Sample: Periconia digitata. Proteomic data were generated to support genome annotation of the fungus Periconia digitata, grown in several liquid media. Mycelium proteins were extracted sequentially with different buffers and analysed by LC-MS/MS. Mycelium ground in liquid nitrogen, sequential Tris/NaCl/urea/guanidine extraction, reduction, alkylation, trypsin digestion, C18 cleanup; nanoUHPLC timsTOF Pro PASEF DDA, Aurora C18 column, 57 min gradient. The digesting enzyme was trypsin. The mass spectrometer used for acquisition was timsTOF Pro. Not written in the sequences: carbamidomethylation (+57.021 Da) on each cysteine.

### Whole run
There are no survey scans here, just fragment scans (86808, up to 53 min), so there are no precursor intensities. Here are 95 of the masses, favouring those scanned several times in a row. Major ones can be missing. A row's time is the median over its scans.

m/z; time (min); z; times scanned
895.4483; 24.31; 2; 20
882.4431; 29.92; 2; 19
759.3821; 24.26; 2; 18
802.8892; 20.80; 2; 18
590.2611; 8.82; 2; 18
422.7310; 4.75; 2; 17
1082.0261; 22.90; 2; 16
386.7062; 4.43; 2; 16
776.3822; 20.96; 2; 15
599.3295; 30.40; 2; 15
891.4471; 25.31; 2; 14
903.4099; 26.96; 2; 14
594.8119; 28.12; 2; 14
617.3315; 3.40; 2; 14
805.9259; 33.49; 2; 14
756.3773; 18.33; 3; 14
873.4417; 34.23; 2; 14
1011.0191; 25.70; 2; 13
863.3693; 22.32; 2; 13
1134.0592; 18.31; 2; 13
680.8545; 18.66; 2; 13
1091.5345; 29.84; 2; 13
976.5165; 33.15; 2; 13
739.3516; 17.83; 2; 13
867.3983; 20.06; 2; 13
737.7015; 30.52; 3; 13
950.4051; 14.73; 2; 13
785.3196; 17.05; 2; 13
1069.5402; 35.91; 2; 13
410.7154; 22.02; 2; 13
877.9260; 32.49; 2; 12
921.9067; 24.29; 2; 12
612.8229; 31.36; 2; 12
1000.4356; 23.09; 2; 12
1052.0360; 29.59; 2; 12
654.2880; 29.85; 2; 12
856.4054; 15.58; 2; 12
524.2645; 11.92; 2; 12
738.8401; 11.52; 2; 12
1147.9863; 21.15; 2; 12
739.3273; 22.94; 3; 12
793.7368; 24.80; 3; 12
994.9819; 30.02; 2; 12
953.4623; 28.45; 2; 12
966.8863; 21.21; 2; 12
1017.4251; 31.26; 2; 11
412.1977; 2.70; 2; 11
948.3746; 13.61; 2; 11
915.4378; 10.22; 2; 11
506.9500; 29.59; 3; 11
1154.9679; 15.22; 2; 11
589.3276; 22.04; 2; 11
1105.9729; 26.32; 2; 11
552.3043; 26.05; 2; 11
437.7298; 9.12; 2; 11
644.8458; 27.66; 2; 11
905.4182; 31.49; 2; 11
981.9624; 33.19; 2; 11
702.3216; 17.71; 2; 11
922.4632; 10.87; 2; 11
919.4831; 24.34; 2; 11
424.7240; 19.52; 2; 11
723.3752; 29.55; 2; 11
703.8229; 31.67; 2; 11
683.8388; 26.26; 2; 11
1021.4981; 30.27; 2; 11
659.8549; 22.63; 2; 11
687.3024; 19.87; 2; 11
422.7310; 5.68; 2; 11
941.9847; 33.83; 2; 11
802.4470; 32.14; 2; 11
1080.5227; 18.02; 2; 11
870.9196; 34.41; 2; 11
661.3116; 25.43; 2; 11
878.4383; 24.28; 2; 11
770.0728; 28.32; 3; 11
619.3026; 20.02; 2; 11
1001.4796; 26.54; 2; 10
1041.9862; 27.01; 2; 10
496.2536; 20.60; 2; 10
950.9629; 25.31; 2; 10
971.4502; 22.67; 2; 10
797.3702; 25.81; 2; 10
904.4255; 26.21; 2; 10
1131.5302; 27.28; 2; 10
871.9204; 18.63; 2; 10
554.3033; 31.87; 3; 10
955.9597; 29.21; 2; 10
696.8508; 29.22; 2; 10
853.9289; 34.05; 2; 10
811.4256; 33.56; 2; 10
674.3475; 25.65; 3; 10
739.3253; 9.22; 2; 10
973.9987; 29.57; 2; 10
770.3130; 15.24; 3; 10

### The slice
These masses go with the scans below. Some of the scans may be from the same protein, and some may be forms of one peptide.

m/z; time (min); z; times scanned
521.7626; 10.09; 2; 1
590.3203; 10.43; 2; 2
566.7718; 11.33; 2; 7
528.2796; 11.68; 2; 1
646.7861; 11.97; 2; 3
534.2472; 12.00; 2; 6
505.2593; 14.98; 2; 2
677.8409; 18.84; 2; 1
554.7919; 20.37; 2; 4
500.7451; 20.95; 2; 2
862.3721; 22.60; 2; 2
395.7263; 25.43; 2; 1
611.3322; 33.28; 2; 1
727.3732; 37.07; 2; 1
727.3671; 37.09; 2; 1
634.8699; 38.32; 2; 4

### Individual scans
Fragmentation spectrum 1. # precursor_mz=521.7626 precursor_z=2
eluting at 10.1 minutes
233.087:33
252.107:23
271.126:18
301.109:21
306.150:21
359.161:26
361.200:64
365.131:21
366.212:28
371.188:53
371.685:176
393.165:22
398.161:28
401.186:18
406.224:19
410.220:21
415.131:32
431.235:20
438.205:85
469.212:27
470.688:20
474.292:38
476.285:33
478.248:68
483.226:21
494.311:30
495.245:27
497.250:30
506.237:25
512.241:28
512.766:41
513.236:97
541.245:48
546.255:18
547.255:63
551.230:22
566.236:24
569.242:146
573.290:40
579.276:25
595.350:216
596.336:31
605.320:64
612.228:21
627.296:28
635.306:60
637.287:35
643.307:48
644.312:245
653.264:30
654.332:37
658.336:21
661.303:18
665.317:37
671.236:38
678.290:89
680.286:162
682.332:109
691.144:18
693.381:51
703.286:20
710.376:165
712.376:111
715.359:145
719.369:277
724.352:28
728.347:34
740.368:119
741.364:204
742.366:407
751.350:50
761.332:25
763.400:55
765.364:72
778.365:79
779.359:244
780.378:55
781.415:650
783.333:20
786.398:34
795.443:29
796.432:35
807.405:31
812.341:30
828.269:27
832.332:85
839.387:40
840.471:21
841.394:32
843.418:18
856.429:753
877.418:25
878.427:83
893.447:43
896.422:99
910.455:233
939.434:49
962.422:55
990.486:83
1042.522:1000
Call: SVHNMIVDK (confidence 99%)
Explained peaks: y3 361.200 | y4 474.292 | y5 605.320 | y6 719.369 | y7 856.429 | y8++ 478.248 | b4 438.205 | b5 569.242 | b6 682.332 | b7 781.415 | b8 896.422 | y7-NH3 839.387 | b3-H2O 306.150 | b5-H2O 551.230 | b6-NH3 665.317 | b7-H2O 763.400 | b8-H2O 878.427 | a6 654.332 | parent-H2O++ 512.766 | parent 1042.522

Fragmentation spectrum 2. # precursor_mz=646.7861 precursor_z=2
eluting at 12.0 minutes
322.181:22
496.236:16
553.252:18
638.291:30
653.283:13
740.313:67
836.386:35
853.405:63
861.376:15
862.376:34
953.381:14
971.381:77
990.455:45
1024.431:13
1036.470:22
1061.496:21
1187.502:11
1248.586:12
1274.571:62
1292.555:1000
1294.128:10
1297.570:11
Call: CAAHLSSEDFR (confidence 99%)
Explained peaks: y2 322.181 | y5 653.283 | y6 740.313 | y7 853.405 | y8 990.455 | y9 1061.496 | b5 553.252 | b9 971.381 | b9-H2O 953.381 | parent 1292.555

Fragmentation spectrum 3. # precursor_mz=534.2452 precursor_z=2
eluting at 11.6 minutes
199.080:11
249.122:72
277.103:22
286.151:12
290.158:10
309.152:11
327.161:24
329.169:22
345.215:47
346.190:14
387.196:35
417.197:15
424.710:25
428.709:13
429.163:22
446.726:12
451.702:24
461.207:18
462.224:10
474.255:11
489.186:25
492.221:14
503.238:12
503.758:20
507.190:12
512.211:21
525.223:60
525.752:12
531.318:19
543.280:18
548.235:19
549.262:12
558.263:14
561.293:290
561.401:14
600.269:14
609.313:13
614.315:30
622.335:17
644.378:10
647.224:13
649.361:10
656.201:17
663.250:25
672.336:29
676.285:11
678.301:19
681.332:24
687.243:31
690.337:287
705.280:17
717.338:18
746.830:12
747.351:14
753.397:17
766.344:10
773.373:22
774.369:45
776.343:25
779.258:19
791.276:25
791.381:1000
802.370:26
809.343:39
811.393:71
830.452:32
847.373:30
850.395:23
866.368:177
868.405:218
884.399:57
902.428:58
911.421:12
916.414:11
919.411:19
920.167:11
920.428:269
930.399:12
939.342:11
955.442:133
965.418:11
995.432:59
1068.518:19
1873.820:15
Call: FETESEAVR (confidence 98%)
Explained peaks: y5 561.293 | y6 690.337 | y7 791.381 | y8 920.428 | y5-H2O 543.280 | y6-H2O 672.336 | y7-H2O 773.373 | y7-NH3 774.369 | y7-H2O++ 387.196 | y8-H2O 902.428 | b6-H2O 705.280 | a2 249.122

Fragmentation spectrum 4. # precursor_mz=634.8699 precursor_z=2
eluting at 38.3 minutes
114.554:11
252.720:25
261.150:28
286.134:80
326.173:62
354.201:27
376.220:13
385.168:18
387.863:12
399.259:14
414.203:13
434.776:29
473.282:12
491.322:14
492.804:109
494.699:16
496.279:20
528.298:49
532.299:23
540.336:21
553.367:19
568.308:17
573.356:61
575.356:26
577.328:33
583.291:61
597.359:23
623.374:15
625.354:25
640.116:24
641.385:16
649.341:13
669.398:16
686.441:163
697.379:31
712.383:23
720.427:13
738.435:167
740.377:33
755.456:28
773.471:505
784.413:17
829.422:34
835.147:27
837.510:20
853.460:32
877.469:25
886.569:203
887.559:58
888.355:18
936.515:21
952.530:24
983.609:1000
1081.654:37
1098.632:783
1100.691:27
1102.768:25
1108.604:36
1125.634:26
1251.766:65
Call: GIDPLSLDVLVK (confidence 99%)
Explained peaks: y5 573.356 | y6 686.441 | y7 773.471 | y8 886.569 | y9 983.609 | y10 1098.632 | b3 286.134 | b5 496.279 | y7-H2O 755.456 | y8-H2O++ 434.776 | y11-H2O++ 597.359 | int(PLSLDV) 625.354

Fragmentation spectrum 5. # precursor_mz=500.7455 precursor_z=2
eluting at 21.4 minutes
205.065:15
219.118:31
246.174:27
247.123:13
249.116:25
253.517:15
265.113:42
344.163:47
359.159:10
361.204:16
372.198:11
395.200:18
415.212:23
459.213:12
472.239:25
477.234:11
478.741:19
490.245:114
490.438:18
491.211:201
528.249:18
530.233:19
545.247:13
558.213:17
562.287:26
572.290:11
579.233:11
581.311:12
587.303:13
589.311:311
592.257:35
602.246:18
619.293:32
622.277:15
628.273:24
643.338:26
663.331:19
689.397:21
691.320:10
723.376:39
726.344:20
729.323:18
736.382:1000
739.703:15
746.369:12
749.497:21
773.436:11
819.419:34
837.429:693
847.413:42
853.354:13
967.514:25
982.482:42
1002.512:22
Call: YTFVEDVK (confidence 99%)
Explained peaks: y2 246.174 | y3 361.204 | y4 490.245 | y5 589.311 | y6 736.382 | y7 837.429 | b2 265.113 | y4-H2O 472.239 | y5-NH3 572.290 | y7-H2O 819.419 | b5-H2O 622.277 | int(FVED) 491.211

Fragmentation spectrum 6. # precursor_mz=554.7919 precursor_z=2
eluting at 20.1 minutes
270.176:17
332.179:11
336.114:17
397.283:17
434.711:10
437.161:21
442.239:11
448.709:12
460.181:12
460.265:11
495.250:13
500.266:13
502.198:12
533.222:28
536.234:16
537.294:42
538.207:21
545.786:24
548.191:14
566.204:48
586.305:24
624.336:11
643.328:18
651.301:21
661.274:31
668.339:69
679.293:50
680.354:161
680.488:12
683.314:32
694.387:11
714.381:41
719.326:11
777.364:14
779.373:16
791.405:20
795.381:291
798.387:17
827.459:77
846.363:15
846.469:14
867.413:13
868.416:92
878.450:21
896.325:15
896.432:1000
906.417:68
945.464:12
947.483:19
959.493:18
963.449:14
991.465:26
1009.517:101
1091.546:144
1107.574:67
Call: VITDGYEIAK (confidence 75%) or other (confidence 25%)
Explained peaks: y6 680.354 | y7 795.381 | y8 896.432 | y9 1009.517 | y7-H2O 777.364 | parent-H2O++ 545.786

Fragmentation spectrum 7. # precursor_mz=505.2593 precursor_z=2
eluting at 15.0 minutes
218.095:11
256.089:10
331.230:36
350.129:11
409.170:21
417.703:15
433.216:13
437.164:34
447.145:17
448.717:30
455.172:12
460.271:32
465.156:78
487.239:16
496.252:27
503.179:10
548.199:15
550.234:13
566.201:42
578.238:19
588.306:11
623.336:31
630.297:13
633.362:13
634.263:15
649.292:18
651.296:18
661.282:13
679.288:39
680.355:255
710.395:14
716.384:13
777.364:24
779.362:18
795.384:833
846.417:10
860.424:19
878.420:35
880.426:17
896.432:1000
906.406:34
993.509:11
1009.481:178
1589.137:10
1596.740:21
Call: ITDGYEIAK (confidence 99%)
Explained peaks: y3 331.230 | y4 460.271 | y5 623.336 | y6 680.355 | y7 795.384 | y8 896.432 | y8++ 448.717 | b6 679.288 | y7-H2O 777.364 | y8-H2O 878.420 | b6-H2O 661.282 | a6 651.296 | parent-H2O++ 496.252 | int(GYE) 350.129 | int(TDGY) 437.164 | int(DGYE) 465.156

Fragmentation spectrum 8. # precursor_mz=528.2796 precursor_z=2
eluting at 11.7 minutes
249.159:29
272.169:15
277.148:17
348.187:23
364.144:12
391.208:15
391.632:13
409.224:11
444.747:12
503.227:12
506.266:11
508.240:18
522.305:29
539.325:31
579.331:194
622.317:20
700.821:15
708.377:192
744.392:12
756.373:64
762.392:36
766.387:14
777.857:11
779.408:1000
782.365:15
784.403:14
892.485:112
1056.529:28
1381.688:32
Call: YIAEGLHPR (confidence 99%)
Explained peaks: y2 272.169 | y3 409.224 | y4 522.305 | y5 579.331 | y6 708.377 | y7 779.408 | y8 892.485 | b2 277.148 | b3 348.187 | b7 784.403 | y7-NH3 762.392 | b7-H2O 766.387 | a2 249.159

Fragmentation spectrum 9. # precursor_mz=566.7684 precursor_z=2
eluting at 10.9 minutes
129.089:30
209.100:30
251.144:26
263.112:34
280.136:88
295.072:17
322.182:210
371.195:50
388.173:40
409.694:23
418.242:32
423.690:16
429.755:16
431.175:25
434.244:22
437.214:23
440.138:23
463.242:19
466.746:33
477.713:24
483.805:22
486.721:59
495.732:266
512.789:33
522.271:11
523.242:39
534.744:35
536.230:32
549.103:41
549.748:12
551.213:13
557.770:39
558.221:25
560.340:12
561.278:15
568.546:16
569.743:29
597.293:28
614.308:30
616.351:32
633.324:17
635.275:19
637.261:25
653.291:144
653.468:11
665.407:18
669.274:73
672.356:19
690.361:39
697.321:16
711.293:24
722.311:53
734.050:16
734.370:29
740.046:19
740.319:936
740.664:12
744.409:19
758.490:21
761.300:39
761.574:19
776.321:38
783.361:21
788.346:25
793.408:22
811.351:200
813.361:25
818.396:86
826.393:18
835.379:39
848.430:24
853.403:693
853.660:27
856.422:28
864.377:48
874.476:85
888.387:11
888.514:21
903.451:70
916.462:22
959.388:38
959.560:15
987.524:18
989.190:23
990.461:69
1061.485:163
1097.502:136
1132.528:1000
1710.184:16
Against scan 2, the neutral mass is about 160.04 Da lighter. The peaks in common include that scan's y2, y5, y6, y7, y8 and y9. Shifted by that mass: that scan's b9 to 811.351 (b8 here).
Call: AAHLSSEDFR (confidence 99%)
Explained peaks: y2 322.182 | y3 437.214 | y5 653.291 | y6 740.319 | y7 853.403 | y8 990.461 | y8++ 495.732 | y9 1061.485 | b3 280.136 | b8 811.351 | y5-H2O 635.275 | y6-H2O 722.311 | y7-H2O 835.379 | y8-H2O++ 486.721 | a8 783.361 | parent-H2O++ 557.770 | parent 1132.528 | int(AH) 209.100

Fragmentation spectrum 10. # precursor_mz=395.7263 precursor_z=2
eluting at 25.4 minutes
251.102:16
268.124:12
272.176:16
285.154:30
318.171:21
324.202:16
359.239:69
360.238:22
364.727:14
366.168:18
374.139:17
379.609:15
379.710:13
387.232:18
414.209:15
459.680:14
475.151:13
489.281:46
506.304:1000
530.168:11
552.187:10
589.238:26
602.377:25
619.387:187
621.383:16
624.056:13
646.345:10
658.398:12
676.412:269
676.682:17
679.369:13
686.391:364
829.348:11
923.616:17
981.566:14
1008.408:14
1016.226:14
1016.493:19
Call: NGIFALR (confidence 98%)
Explained peaks: y3 359.239 | y4 506.304 | y5 619.387 | y6 676.412 | b3 285.154 | y4-NH3 489.281 | b3-NH3 268.124 | b4-H2O 414.209

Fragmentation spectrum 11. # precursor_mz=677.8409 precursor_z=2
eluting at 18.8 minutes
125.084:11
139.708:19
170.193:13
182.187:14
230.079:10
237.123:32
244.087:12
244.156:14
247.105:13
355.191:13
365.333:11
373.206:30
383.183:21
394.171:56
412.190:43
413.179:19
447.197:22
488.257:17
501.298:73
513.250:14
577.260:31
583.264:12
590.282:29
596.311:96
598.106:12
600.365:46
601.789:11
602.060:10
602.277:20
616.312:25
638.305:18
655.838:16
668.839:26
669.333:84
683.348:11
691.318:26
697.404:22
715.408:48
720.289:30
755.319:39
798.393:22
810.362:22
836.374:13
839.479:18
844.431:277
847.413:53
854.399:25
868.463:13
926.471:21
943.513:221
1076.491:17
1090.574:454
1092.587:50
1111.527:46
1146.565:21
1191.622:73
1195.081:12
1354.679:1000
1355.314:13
Against scan 5, this peptide measures about 354.19 Da heavier. Shifted by that mass: scan 5's y2 to 600.365 (y5 here), y3 to 715.408 (y6 here), y4 to 844.431 (y7 here), y5 to 943.513 (y8 here), y6 to 1090.574 (y9 here).
Call: YTFVEDVKEPK (confidence 99%)
Explained peaks: y3 373.206 | y4 501.298 | y5 600.365 | y6 715.408 | y7 844.431 | y8 943.513 | y9 1090.574 | y10 1191.622 | y10++ 596.311 | b3 412.190 | b6 755.319 | b7 854.399 | b9 1111.527 | y3-H2O 355.191 | y8-NH3 926.471 | b2-H2O 247.105 | b3-H2O 394.171 | b7-H2O 836.374 | a2 237.123 | parent-H2O++ 668.839 | parent-NH3++ 669.333 | parent 1354.679

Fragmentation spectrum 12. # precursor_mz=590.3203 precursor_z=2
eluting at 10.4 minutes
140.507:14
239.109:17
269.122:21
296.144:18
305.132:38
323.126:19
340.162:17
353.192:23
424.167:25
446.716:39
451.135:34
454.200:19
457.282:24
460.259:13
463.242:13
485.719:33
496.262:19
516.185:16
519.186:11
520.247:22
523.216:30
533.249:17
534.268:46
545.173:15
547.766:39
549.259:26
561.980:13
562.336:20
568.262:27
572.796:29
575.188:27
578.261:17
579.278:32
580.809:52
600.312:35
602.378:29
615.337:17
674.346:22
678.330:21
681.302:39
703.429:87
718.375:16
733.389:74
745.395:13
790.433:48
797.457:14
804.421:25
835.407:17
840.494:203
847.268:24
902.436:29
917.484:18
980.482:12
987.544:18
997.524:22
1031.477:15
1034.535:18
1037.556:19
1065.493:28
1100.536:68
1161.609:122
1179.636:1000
Call: GPNAHTITQIK (confidence 90%)
Explained peaks: y5 602.378 | y6 703.429 | y7 840.494 | b3 269.122 | b4 340.162 | b5++ 239.109 | b6 578.261 | b4-NH3 323.126 | b9-H2O 902.436 | parent 1179.636

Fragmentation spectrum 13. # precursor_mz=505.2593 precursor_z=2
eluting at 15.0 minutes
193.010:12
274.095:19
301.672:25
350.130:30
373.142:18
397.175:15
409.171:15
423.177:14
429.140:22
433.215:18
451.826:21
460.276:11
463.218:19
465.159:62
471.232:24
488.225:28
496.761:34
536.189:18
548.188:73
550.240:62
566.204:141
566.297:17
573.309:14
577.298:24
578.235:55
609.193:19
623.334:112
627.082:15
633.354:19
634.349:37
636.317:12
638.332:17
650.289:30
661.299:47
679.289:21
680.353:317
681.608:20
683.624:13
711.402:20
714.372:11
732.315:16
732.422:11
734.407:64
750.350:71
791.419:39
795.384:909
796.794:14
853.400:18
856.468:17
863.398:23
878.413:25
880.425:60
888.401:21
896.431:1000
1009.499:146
Same precursor as scan 7 and at about the same time. Recurring here: scan 7's b6, y4, y5, y6, y7 and y8.
Call: ITDGYEIAK (confidence 99%)
Explained peaks: y4 460.276 | y5 623.334 | y6 680.353 | y7 795.384 | y8 896.431 | b5 550.240 | b6 679.289 | b8 863.398 | y8-H2O 878.413 | int(GYE) 350.130 | int(GYEI) 463.218 | int(DGYE) 465.159

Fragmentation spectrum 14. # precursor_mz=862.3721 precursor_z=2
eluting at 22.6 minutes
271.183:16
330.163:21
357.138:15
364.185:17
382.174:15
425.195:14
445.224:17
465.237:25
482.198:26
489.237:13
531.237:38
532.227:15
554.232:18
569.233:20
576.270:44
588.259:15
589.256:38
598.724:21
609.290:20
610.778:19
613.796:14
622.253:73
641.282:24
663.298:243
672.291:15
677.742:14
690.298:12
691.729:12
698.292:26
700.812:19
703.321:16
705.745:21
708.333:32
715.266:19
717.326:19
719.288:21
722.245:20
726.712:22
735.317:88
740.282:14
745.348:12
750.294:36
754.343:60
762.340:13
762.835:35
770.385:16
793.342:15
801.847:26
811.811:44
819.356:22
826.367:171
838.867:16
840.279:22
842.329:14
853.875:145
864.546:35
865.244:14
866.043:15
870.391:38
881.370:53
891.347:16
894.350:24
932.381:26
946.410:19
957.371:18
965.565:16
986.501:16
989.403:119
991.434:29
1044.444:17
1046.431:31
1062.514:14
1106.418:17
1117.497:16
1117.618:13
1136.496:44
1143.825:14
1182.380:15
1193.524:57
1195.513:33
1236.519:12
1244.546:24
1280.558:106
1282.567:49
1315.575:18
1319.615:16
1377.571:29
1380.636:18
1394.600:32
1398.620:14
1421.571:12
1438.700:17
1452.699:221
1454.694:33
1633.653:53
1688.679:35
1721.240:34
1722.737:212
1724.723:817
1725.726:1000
Call: SEINSGFYYSSADQR (confidence 99%)
Explained peaks: y4 489.237 | y5 576.270 | y6 663.298 | y7 826.367 | y9 1136.496 | y10 1193.524 | y11 1280.558 | y12 1394.600 | y13++ 754.343 | b3 330.163 | b5 531.237 | b6 588.259 | b7 735.317 | b13 1421.571 | y12-NH3 1377.571 | y13-H2O++ 745.348 | b7-H2O 717.326 | b8-NH3 881.370 | b9-NH3 1044.444 | parent-NH3++ 853.875

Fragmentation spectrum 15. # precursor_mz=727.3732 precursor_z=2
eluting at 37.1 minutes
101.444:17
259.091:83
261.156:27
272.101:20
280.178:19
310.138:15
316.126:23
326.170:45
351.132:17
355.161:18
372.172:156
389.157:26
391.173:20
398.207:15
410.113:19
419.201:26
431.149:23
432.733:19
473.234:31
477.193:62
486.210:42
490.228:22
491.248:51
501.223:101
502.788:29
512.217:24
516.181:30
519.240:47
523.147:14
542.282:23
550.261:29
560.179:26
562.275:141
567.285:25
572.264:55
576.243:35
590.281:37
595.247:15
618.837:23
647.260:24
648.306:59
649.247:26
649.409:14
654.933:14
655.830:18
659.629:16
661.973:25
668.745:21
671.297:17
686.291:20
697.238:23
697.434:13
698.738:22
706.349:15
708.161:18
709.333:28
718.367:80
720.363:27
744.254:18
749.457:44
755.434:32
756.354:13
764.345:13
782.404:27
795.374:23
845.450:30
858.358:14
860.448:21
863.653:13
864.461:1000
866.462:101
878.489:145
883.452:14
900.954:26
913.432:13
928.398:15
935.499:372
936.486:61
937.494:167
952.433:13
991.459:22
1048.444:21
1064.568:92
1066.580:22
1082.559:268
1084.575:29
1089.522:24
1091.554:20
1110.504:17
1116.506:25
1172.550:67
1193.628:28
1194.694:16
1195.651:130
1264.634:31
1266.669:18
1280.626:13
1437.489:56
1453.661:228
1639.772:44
Call: EEIFAPVCTFIK (confidence 90%)
Explained peaks: y7 864.461 | y7++ 432.733 | y8 935.499 | y9 1082.559 | y10 1195.651 | b2 259.091 | b3 372.172 | b4 519.240 | b5 590.281 | y9-H2O 1064.568 | b4-H2O 501.223 | b5-H2O 572.264 | a4 491.248 | parent-H2O++ 718.367 | int(IF) 261.156

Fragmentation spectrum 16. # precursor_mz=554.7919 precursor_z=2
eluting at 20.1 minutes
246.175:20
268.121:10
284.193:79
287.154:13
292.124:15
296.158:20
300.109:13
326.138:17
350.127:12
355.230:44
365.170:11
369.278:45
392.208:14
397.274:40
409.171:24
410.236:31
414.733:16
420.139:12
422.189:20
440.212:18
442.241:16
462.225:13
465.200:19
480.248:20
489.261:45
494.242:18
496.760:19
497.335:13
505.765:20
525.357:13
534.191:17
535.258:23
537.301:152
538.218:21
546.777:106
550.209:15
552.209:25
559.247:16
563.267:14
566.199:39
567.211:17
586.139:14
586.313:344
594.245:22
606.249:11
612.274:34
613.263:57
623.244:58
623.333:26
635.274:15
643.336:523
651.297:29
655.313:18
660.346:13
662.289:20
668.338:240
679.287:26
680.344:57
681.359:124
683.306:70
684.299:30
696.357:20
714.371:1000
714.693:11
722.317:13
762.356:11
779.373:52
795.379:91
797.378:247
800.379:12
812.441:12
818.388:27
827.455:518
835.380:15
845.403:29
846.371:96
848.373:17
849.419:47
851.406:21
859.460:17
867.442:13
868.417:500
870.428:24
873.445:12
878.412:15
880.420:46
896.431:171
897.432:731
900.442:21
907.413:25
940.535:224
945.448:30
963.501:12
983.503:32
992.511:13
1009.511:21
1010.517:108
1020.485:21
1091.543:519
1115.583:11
Call: VITDGYEIAK (confidence 45%) or other (confidence 55%)
Explained peaks: y5 623.333 | y7 795.379 | y8 896.431 | y9 1009.511 | y8-H2O 878.412 | y8-NH3++ 440.212 | y9-NH3 992.511 | y9-NH3++ 496.760 | b8-H2O 873.445

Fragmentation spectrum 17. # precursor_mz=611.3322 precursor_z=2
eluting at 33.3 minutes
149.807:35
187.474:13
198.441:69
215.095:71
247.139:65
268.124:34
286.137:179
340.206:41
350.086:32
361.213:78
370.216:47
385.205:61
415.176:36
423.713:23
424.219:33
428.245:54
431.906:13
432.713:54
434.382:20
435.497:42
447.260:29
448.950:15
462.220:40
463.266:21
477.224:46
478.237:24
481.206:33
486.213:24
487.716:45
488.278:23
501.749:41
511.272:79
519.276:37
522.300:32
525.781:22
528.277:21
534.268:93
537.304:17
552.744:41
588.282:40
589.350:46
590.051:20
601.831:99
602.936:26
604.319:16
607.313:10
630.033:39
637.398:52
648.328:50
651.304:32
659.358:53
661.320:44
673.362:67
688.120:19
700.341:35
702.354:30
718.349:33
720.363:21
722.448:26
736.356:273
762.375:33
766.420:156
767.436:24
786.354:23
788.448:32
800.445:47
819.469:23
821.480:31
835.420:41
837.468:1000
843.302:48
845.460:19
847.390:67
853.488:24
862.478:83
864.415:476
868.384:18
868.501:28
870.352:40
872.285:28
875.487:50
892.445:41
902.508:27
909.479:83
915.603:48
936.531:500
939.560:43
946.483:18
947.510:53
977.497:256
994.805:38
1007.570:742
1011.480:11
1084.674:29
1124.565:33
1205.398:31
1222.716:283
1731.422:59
Call: DVAVAEYLITK (confidence 99%)
Explained peaks: y7 837.468 | y8 936.531 | y9 1007.570 | b3 286.137 | b4 385.205 | b3-H2O 268.124 | int(EYLI) 519.276

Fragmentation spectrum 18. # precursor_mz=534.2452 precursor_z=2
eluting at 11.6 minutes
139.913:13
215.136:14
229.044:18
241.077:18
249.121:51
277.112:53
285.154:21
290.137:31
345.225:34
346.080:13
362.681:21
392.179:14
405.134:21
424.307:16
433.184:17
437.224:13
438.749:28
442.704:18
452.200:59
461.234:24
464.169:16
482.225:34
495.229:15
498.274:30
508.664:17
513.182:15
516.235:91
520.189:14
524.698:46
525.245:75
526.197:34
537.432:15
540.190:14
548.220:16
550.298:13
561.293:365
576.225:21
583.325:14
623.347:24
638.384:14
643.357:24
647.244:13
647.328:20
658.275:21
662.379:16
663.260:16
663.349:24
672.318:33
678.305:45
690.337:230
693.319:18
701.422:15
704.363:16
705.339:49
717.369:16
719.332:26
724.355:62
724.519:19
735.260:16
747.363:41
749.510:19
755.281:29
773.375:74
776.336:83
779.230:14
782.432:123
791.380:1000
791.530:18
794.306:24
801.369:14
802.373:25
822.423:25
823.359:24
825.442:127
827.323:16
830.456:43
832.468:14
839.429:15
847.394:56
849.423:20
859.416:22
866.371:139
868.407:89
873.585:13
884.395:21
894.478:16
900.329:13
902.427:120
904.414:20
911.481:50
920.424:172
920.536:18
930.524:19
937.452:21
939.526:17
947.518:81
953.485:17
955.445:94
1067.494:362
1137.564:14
Same precursor as scan 3 and at about the same time. Recurring here: that scan's y5, y6, y7 and y8.
Call: FETESEAVR (confidence 99%)
Explained peaks: y3 345.225 | y5 561.293 | y6 690.337 | y7 791.380 | y8 920.424 | b2 277.112 | b7 794.306 | y6-H2O 672.318 | y7-H2O 773.375 | y8-H2O 902.427 | y8-NH3++ 452.200 | b5-H2O 576.225 | a2 249.121 | parent-H2O++ 525.245 | parent 1067.494

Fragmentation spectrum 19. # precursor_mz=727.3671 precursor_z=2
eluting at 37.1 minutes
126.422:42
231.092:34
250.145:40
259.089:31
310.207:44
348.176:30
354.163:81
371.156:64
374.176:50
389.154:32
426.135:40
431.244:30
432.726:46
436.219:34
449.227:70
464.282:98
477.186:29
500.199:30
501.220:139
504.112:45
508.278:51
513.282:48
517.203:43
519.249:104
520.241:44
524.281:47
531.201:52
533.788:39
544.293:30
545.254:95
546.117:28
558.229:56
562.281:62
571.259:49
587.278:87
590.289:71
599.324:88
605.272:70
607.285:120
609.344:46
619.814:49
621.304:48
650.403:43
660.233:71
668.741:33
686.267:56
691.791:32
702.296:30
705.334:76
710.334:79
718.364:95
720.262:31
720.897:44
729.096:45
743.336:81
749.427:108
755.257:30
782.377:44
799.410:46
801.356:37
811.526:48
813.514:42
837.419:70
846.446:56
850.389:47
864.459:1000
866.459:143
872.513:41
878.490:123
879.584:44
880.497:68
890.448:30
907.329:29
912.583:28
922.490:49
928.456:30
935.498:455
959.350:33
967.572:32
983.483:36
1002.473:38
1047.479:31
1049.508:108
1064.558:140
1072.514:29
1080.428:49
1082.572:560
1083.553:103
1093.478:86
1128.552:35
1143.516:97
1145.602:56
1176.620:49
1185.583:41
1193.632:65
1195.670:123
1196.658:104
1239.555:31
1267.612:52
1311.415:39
The same precursor as scan 15 and at about the same time. Shared peaks include scan 15's b2, b4, b5, y7, y8, y9 and y10.
Call: EEIFAPVCTFIK (confidence 90%)
Explained peaks: y7 864.459 | y8 935.498 | y9 1082.572 | y10 1195.670 | b2 259.089 | b4 519.249 | b5 590.289 | b9 1047.479 | y7-H2O 846.446 | y9-H2O 1064.558 | b3-H2O 354.163 | parent-H2O++ 718.364 | int(PVCTF) 605.272

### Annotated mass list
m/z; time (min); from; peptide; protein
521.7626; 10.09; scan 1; SVHNMIVDK; T-complex protein 1 subunit zeta (A0A9W4UP18)
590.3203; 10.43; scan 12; GPNAHTITQIK; T-complex protein 1 subunit zeta (A0A9W4UP18)
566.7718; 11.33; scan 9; AAHLSSEDFR; T-complex protein 1 subunit zeta (A0A9W4UP18)
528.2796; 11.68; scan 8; YIAEGLHPR; T-complex protein 1 subunit zeta (A0A9W4UP18)
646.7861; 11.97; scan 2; CAAHLSSEDFR; T-complex protein 1 subunit zeta (A0A9W4UP18)
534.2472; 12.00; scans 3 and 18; FETESEAVR; Aldehyde dehydrogenase domain-containing protein (A0A9W4UPY7)
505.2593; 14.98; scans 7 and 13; ITDGYEIAK; T-complex protein 1 subunit zeta (A0A9W4UP18)
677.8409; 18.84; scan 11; YTFVEDVKEPK; T-complex protein 1 subunit zeta (A0A9W4UP18)
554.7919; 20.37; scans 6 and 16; VITDGYEIAK (uncertain); T-complex protein 1 subunit zeta (A0A9W4UP18), if the peptide is right
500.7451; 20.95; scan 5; YTFVEDVK; T-complex protein 1 subunit zeta (A0A9W4UP18)
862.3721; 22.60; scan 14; SEINSGFYYSSADQR; T-complex protein 1 subunit zeta (A0A9W4UP18)
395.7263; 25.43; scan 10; NGIFALR; T-complex protein 1 subunit zeta (A0A9W4UP18)
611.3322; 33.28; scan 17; DVAVAEYLITK; Aldehyde dehydrogenase domain-containing protein (A0A9W4UPY7)
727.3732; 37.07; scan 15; EEIFAPVCTFIK; Aldehyde dehydrogenase domain-containing protein (A0A9W4UPY7)
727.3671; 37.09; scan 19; EEIFAPVCTFIK; Aldehyde dehydrogenase domain-containing protein (A0A9W4UPY7)
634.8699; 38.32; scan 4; GIDPLSLDVLVK; T-complex protein 1 subunit zeta (A0A9W4UP18)

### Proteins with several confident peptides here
- Scans 1, 2, 4, 5, 7, 8, 9, 10, 11, 12, 13 and 14: 11 peptides of T-complex protein 1 subunit zeta (PDIGIT_LOCUS11631, A0A9W4UP18). These scans cover residues 43-51, 53-61, 176-190, 231-249, 295-305, 313-323, 332-340 and 353-363 of its 473 residues. Scans 6 and 16 may belong here too.
- Scans 3, 15, 17, 18 and 19: 3 peptides of Aldehyde dehydrogenase domain-containing protein (PDIGIT_LOCUS11788, A0A9W4UPY7). These scans cover residues 399-419 and 481-491 of its 501 residues.